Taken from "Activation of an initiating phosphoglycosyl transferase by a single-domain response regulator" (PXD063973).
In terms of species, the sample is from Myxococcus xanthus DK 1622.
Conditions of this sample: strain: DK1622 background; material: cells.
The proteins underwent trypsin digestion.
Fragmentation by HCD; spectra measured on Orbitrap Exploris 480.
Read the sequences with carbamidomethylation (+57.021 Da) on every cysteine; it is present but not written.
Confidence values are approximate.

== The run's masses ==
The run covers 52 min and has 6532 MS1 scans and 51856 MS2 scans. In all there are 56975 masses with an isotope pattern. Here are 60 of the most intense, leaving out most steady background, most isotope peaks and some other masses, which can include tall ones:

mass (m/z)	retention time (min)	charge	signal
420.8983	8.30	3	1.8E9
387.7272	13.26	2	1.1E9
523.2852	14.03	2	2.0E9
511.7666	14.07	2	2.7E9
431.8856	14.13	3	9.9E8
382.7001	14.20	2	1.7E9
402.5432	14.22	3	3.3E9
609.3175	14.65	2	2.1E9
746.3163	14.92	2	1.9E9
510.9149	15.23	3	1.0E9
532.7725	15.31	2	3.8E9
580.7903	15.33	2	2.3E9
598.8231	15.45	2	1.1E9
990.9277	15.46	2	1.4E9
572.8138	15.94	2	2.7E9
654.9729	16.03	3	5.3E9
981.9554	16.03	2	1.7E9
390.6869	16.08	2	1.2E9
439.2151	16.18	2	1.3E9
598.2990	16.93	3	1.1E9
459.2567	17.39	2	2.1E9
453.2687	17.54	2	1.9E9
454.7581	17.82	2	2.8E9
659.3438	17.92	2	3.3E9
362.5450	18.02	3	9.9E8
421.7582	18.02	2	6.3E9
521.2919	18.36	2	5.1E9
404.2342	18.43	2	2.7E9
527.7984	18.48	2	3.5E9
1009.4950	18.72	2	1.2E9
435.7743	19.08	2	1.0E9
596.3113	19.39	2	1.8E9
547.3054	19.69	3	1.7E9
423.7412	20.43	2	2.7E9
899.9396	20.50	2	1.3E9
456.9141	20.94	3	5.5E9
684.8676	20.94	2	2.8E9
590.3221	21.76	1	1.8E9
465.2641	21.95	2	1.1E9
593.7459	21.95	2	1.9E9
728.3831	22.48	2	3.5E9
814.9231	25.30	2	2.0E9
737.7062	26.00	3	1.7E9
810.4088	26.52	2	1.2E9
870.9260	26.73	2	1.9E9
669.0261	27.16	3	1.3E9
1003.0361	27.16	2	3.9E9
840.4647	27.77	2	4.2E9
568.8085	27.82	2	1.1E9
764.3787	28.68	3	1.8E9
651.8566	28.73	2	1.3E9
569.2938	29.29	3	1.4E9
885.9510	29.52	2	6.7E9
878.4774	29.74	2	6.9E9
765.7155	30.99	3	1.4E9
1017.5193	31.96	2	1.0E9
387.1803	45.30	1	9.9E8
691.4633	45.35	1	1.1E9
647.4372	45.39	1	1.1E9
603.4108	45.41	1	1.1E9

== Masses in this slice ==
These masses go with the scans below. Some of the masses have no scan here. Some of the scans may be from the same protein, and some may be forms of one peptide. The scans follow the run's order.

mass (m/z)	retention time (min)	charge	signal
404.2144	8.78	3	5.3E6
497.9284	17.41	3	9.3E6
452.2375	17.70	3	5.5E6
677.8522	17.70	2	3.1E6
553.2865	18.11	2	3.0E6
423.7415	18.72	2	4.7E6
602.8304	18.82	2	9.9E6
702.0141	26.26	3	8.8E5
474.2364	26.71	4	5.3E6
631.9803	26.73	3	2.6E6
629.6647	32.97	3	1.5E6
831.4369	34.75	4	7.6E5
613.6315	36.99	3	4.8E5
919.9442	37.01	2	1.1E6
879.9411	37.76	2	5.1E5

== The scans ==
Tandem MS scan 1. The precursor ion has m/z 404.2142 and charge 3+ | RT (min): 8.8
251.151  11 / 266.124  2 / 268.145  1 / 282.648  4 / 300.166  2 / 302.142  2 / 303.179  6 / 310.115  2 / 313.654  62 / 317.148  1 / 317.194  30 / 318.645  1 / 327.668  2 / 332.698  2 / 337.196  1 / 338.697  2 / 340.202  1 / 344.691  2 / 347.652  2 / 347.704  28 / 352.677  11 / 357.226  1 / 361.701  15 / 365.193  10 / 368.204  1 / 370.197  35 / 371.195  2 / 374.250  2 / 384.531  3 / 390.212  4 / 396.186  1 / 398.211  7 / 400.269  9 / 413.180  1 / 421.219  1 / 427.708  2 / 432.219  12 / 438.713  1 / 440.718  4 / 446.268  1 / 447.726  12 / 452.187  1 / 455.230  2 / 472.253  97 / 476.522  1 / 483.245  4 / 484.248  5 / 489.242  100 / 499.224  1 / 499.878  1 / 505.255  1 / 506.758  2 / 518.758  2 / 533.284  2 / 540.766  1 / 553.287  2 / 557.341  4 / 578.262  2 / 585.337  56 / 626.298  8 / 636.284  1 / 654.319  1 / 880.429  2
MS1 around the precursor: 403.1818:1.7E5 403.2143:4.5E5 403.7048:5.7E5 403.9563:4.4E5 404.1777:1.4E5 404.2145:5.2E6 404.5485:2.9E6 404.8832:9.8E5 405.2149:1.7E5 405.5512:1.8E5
Identified fragments: y3 +AAR = 317.19, y4 +D = 432.22, y5 +G = 489.24, y6 +H = 626.30, y6++ = 313.65, y7++ +L = 370.20, y8++ +D = 427.71, y9++ +L = 484.25, b3 +SRL = 357.23, b4 +D = 472.25, b5 +L = 585.34, b6++ +H = 361.70, b7++ +G = 390.21, b8++ +D = 447.73, b9++ +A = 483.25, b10++ +A = 518.76, y3-NH3 = 300.17, b3-NH3 = 340.20, b4-NH3 = 455.23, a5 = 557.34, precursor-H2O+++ = 398.21, LH internal = 251.15, HGD internal = 310.12
Suggested sequence: SRLDLHGDAAR
Confidence in the match: very high, 99%

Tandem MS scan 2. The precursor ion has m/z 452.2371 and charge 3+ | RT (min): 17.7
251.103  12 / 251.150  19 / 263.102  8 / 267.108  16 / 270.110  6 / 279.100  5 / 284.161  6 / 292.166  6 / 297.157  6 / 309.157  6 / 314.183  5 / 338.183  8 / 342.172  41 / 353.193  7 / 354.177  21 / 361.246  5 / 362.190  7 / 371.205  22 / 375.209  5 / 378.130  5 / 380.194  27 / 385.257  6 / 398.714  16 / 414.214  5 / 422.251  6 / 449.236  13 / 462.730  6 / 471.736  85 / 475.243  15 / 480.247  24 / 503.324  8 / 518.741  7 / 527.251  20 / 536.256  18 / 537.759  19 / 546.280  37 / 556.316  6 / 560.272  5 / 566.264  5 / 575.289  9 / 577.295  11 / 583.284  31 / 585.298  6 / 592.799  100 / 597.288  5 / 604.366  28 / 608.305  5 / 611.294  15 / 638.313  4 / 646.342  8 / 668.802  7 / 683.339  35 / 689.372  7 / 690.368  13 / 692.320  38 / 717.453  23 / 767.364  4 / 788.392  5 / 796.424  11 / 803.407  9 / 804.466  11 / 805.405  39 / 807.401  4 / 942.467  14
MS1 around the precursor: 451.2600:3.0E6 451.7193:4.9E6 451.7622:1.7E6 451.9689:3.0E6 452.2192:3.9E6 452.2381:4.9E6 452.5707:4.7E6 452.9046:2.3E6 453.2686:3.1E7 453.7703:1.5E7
Identified fragments: y4 = 449.24, y5 +Q = 577.30, y6 +D = 692.32, y7 +L = 805.41, y8 +H = 942.47, y8++ = 471.74, y9++ +E = 536.26, y10++ +L = 592.80, y5-NH3 = 560.27, y8-H2O++ = 462.73, y9-H2O++ = 527.25, LEH internal = 380.19
Suggested sequence: GLLEHLDQSNTK
Confidence in the match: very high, 99%
Probably mixed in: KGQGPDFDYLHAHYR, 4+, precursor 451.72. Ions: b3 = 314.18, y2 = 338.18, b4 = 371.21, y3 = 475.24, y4 = 546.28, b6 = 583.28, y5 = 683.34, y6 = 796.42

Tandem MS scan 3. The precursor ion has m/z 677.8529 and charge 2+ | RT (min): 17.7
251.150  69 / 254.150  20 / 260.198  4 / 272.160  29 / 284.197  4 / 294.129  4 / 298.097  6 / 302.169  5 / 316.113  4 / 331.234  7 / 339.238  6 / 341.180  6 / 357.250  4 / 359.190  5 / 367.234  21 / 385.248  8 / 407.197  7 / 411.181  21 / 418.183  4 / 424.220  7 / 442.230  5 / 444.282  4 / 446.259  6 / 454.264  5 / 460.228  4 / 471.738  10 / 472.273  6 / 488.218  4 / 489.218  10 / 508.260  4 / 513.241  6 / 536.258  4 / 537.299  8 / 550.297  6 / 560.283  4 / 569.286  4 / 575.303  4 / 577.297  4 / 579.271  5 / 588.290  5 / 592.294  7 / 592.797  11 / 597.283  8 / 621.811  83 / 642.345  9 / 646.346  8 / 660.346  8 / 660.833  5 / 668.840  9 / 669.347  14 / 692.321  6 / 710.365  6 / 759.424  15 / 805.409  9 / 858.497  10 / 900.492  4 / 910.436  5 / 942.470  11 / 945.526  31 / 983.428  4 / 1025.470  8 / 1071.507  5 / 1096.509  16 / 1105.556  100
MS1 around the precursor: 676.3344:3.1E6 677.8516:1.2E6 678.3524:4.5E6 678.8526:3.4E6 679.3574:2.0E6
Same neutral mass as scan 2, in a different charge state and at about the same time. Shared peaks include that scan's y5, y6, y7, y8, y8++, y9++ and y10++.
Identified fragments: y5 = 577.30, y6 +D = 692.32, y7 +L = 805.41, y8 +H = 942.47, y8++ = 471.74, y9 +E = 1071.51, y9++ = 536.26, y10++ +L = 592.80, b3 +GLL = 284.20, b5 +EH = 550.30, precursor-H2O++ = 668.84, precursor-NH3++ = 669.35
Suggested sequence: GLLEHLDQSNTK
Confidence in the match: high, 90%

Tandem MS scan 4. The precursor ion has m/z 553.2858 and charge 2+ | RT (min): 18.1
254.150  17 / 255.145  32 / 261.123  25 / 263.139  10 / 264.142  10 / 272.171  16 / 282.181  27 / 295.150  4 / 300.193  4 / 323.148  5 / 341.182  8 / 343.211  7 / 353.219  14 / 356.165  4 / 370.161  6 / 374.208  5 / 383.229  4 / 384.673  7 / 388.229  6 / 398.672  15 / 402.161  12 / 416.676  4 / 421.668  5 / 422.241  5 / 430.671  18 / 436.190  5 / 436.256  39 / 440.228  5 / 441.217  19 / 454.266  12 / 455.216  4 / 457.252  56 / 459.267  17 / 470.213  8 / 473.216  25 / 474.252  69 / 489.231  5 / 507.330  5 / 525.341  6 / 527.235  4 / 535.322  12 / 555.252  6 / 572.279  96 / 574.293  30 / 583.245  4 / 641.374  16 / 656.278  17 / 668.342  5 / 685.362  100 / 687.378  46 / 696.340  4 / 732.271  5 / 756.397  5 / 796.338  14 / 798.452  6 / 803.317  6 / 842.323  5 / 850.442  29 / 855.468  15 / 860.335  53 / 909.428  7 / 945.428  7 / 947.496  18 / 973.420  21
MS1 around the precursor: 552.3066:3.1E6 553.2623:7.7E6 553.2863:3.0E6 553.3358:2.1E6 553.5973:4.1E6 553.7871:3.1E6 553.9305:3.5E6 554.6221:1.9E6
Identified fragments: y4 = 388.23, y5 +A = 459.27, y6 +D = 574.29, y7 +L = 687.38, y8 +Y = 850.44, y9 +P = 947.50, y9++ = 474.25
Suggested sequence: SAPYLDAGGVR
Confidence in the match: very high, 99%
Probably mixed in: AGGHFGEM(ox)GLIDNAPR, 3+, precursor 553.26. Ions: y2 = 272.17, b4 = 323.15, y3 = 343.21, y4 = 457.25, b5 = 470.21, b6 = 527.24, y5 = 572.28, b7 = 656.28, y6 = 685.36, b8 = 803.32, y8 = 855.47, b9 = 860.34, b10 = 973.42

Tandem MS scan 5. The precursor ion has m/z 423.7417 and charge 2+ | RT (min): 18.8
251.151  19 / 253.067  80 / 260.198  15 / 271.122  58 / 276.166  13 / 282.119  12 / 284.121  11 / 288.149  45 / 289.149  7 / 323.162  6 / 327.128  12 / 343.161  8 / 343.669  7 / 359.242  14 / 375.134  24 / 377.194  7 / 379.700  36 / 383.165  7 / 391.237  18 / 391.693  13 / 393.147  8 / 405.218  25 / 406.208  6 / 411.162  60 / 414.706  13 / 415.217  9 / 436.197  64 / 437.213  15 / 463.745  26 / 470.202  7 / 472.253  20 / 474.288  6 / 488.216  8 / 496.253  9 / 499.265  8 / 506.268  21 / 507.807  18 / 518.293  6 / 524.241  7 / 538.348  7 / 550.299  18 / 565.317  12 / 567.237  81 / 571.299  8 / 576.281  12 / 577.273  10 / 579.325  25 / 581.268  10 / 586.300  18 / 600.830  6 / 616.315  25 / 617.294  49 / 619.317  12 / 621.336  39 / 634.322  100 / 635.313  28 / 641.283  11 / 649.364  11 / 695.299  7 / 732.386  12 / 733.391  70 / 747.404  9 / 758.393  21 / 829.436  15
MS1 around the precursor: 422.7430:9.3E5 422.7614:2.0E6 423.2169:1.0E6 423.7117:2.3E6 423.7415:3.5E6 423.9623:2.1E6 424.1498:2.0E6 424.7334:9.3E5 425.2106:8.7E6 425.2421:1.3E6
Identified fragments: y2 +LK = 260.20, y3 +M = 391.24, y4 +D = 506.27, y5 +Q = 634.32, y6 +V = 733.39, y5-H2O = 616.32, y5-NH3 = 617.29, VQD internal = 343.16, QDM internal = 375.13, QDML internal = 488.22
Suggested sequence: LVQDMLK
Confidence in the match: very high, 98%
Probably mixed in: HGSELGNAPAHALFDR, 4+, precursor 423.71. Ions: b3 = 282.12, b4 = 411.16, y3 = 437.21, y4 = 550.30, b6 = 581.27, y5 = 621.34, y6 = 758.39, y7 = 829.44

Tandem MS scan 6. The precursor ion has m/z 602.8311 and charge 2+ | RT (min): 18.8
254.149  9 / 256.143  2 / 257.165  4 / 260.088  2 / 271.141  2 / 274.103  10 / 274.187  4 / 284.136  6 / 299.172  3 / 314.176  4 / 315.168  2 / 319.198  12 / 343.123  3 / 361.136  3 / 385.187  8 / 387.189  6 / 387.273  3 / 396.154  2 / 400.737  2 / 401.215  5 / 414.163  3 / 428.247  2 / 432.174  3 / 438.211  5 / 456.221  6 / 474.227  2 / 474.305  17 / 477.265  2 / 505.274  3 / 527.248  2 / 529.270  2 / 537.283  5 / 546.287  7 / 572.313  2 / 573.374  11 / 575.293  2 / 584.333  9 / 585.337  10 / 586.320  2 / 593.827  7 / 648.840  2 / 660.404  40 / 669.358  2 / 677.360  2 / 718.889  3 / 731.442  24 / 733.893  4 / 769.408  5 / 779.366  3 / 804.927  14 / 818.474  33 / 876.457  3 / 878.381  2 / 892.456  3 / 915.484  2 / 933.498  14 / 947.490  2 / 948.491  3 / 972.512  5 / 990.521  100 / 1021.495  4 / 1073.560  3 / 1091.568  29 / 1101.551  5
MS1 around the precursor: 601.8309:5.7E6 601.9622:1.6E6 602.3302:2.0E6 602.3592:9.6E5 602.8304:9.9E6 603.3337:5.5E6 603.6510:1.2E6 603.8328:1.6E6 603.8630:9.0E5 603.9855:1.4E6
Identified fragments: y2 +VR = 274.19, y3 +L = 387.27, y4 +S = 474.31, y5 +V = 573.37, y6 +S = 660.40, y7 +A = 731.44, y8 +S = 818.47, y9 +D = 933.50, y10 +G = 990.52, y11 +T = 1091.57, y11++ = 546.29, b4 = 387.19, b5 +S = 474.23, y2-NH3 = 257.17, y8-H2O++ = 400.74, y9-H2O = 915.48, y10-H2O = 972.51, y11-H2O = 1073.56, y11-H2O++ = 537.28, b3-H2O = 254.15, b6-H2O = 527.25, precursor-H2O++ = 593.83, GDS internal = 260.09, TGD internal = 274.10, TGDS internal = 361.14
Suggested sequence: LTGDSASVSLVR
Confidence in the match: very high, 99%

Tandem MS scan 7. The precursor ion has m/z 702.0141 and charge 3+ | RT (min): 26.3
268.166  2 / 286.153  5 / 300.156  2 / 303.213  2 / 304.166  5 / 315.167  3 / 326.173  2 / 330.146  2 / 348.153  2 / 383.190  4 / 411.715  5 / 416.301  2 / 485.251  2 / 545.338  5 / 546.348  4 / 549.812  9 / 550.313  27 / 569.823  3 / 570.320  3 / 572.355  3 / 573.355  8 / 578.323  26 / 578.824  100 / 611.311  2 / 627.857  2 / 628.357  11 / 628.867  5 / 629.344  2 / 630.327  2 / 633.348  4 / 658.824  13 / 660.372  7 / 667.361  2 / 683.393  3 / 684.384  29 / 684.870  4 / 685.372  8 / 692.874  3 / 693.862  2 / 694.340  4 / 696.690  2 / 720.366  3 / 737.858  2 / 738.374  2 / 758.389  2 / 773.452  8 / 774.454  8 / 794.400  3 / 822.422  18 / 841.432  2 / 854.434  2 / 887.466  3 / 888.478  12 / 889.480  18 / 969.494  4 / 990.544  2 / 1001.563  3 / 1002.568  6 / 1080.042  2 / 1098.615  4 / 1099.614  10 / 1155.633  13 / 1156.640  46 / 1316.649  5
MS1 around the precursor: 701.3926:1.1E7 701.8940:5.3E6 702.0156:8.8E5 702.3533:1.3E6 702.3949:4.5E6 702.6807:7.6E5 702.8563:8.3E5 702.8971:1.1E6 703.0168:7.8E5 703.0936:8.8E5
Identified fragments: y8 = 822.42, y8++ = 411.72, y9 +F = 969.49, y9++ = 485.25, y12 +PSY = 1316.65, y12++ = 658.82, y13++ +A = 694.34, y14++ +S = 737.86, y15++ +L = 794.40, b6 = 630.33
Suggested sequence: AMSQVLSAPSYFPGGHEGLR
Confidence in the match: high, 90%

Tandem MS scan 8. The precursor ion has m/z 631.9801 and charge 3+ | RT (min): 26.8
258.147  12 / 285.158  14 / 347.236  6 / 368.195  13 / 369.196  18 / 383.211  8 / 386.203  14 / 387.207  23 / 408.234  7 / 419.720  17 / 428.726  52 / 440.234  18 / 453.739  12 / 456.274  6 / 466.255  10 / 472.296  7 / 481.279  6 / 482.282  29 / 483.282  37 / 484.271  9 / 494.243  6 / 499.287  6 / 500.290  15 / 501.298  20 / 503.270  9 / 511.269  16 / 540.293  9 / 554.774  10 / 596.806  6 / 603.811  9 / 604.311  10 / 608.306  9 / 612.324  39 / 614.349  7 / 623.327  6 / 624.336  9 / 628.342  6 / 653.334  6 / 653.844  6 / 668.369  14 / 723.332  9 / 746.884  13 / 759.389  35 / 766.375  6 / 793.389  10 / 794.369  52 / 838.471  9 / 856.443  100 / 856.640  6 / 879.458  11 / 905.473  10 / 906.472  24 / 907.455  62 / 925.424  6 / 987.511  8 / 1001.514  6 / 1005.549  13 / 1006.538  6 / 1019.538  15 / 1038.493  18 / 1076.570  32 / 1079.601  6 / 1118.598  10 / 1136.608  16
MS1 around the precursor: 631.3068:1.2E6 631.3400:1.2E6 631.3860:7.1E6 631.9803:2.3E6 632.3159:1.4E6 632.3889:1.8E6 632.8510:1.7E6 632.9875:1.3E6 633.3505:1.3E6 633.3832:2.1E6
Identified fragments: y3 +QHR = 440.23, y4 +A = 511.27, y5 +T = 612.32, y6 +F = 759.39, y7 +P = 856.44, y7++ = 428.73, y8++ +M = 494.24, b5 = 608.31, b6 +D = 723.33, b7 +A = 794.37, b8 +L = 907.46, b9 +M = 1038.49, y7-H2O++ = 419.72, a7 = 766.38, a8 = 879.46
Suggested sequence: IDEHLDALMPFTAQHR
Confidence in the match: very high, 99%

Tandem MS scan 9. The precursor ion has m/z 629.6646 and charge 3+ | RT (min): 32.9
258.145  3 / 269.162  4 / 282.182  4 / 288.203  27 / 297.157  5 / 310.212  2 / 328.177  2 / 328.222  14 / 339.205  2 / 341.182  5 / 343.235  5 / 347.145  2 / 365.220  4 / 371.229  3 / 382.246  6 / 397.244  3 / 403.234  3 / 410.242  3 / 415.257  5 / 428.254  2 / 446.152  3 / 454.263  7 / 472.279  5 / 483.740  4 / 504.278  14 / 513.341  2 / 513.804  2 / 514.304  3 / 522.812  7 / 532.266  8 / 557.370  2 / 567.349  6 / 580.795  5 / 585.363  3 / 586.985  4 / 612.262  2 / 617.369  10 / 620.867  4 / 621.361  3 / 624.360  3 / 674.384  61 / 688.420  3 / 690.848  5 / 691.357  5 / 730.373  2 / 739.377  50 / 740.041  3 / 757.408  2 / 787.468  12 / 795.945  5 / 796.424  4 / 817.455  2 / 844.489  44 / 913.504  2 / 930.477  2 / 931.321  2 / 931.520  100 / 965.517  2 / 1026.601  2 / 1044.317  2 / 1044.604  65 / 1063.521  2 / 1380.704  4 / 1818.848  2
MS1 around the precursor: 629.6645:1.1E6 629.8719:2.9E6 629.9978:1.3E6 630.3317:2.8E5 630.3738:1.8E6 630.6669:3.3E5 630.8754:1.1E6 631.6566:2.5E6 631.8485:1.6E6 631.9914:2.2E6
Identified fragments: y6 = 688.42, y7 +E = 817.46, y12 = 1380.70, y12++ = 690.85, y13++ +P = 739.38, y16+++ +PAL = 586.99, b4 = 297.16, b5 +L = 410.24, y13-H2O++ = 730.37, a4 = 269.16, a5 = 382.25
Suggested sequence: AGPALPPDGFFEGWGLKK
Confidence in the match: high, 85%
Probably mixed in: TLLSGLGITDLR, 2+, precursor 629.87. Ions: y2 = 288.20, b3 = 328.22, y3 = 403.23, b4 = 415.26, b5 = 472.28, y4 = 504.28, b6 = 585.36, y6 = 674.38, y7 = 787.47, y8 = 844.49, y9 = 931.52, y10 = 1044.60

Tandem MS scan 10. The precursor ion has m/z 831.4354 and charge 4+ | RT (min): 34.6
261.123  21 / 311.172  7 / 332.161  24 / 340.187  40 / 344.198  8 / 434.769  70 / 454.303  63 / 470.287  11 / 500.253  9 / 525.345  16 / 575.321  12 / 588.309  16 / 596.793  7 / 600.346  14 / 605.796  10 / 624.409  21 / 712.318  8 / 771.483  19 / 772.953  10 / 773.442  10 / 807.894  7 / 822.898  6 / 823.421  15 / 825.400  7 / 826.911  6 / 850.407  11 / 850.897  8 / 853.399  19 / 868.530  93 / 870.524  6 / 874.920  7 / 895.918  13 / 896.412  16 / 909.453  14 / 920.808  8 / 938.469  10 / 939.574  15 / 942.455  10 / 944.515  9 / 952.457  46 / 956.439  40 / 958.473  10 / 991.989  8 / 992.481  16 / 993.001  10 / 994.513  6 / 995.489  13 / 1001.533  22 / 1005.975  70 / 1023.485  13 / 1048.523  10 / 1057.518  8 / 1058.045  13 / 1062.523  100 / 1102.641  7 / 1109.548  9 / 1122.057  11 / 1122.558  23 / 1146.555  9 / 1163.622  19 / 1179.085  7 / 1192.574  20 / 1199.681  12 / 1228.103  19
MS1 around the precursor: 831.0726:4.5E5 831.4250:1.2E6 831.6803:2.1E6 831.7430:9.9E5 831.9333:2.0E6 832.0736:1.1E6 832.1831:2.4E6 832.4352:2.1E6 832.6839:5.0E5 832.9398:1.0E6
Identified fragments: y4 = 454.30, y5 +A = 525.35, y6 +V = 624.41, y7 +F = 771.48, y8 +P = 868.53, y8++ = 434.77, y9 +A = 939.57, y9++ = 470.29, y10 +Y = 1102.64, y11 +P = 1199.68, y11++ = 600.35, b9 = 994.51, b17++ = 874.92, b18++ +Y = 956.44, b19++ +V = 1005.98, b20++ +L = 1062.52, b22++ +PY = 1192.57, b23++ +A = 1228.10, PY internal = 261.12, PYA internal = 332.16, PFV internal = 344.20
Suggested sequence: VLLVEHDGMGPGYEHGGYVLPYAPFVAPPLK
Confidence in the match: high, 90%

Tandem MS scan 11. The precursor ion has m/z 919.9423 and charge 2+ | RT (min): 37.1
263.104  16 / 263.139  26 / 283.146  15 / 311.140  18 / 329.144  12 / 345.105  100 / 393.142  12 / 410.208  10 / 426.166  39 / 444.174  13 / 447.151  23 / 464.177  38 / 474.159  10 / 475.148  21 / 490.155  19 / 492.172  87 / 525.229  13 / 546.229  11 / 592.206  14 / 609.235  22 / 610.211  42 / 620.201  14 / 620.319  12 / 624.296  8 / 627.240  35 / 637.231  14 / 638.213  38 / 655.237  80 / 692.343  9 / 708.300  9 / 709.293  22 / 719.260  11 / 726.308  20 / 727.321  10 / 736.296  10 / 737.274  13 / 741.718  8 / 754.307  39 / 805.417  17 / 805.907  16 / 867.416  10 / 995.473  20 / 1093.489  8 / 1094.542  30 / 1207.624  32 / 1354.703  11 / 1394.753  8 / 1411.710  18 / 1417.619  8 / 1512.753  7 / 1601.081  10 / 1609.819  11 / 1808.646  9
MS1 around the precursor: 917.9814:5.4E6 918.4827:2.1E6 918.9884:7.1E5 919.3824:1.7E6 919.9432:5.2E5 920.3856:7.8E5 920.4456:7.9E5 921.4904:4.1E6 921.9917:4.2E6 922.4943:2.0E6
Identified fragments: y6 = 624.30, y9 +EEL = 995.47, y10 +V = 1094.54, y11 +I = 1207.62, y12 +F = 1354.70, y13 +G = 1411.71, y14 +T = 1512.75, y15 +P = 1609.82, y15++ = 805.42
Suggested sequence: DNPTGFIVEELAFDGSK
Confidence in the match: high, 90%

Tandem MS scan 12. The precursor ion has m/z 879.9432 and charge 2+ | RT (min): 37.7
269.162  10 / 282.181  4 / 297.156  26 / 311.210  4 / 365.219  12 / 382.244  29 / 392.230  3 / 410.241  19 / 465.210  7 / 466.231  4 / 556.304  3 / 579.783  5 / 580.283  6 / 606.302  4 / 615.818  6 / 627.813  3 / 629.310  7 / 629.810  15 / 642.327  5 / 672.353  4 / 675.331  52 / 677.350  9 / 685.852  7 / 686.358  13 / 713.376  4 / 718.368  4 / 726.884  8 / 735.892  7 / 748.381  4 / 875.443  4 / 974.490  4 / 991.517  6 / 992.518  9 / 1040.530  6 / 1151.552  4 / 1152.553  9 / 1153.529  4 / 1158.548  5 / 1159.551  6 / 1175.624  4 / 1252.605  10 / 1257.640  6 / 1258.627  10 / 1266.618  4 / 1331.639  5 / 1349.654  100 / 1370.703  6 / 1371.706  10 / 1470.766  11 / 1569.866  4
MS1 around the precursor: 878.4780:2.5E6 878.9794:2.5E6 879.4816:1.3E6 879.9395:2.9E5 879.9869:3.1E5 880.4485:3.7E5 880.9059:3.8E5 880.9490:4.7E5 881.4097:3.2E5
Relative to scan 9, the neutral mass is about 128.10 Da lighter. Recurring here: that scan's b4 and b5. Moved by the same mass, divided by the ion's charge: scan 9's y12 to 1252.61 (y11 here), y13++ to 675.33 (y12++ here).
Identified fragments: y9 = 1040.53, y11 +PD = 1252.61, y12 +P = 1349.65, y12++ = 675.33, b4 = 297.16, b5 +L = 410.24, y12-H2O = 1331.64, b5-H2O = 392.23, a4 = 269.16, a5 = 382.24, PAL internal = 282.18
Suggested sequence: AGPALPPDGFFEGWGLK
Confidence in the match: high, 85%

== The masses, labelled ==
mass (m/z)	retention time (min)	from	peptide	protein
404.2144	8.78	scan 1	SRLDLHGDAAR	Desaturase (Q1D8W0)
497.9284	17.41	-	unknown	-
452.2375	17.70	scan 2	GLLEHLDQSNTK	Desaturase (Q1D8W0)
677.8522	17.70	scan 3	GLLEHLDQSNTK	Desaturase (Q1D8W0)
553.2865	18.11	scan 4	SAPYLDAGGVR	Desaturase (Q1D8W0)
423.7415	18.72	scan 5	LVQDMLK	Desaturase (Q1D8W0)
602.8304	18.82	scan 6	LTGDSASVSLVR	Desaturase (Q1D8W0)
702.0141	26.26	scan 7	AMSQVLSAPSYFPGGHEGLR	Desaturase (Q1D8W0)
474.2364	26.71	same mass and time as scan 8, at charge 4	IDEHLDALMPFTAQHR	Desaturase (Q1D8W0)
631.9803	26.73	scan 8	IDEHLDALMPFTAQHR	Desaturase (Q1D8W0)
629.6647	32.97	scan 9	AGPALPPDGFFEGWGLKK	Desaturase (Q1D8W0)
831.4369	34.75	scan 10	VLLVEHDGMGPGYEHGGYVLPYAPFVAPPLK	Desaturase (Q1D8W0)
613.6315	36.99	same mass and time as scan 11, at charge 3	DNPTGFIVEELAFDGSK	Desaturase (Q1D8W0)
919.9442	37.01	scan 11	DNPTGFIVEELAFDGSK	Desaturase (Q1D8W0)
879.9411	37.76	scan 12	AGPALPPDGFFEGWGLK	Desaturase (Q1D8W0)

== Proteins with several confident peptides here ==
- Scans 1, 2, 3, 4, 5, 6, 7, 8, 9, 10, 11 and 12: 11 peptides of Desaturase (MXAN_2696, Q1D8W0). These scans cover residues 61-91, 127-137, 173-190, 204-215, 236-255, 273-289, 328-339, 426-441, 445-455 and 513-519 of its 526 residues.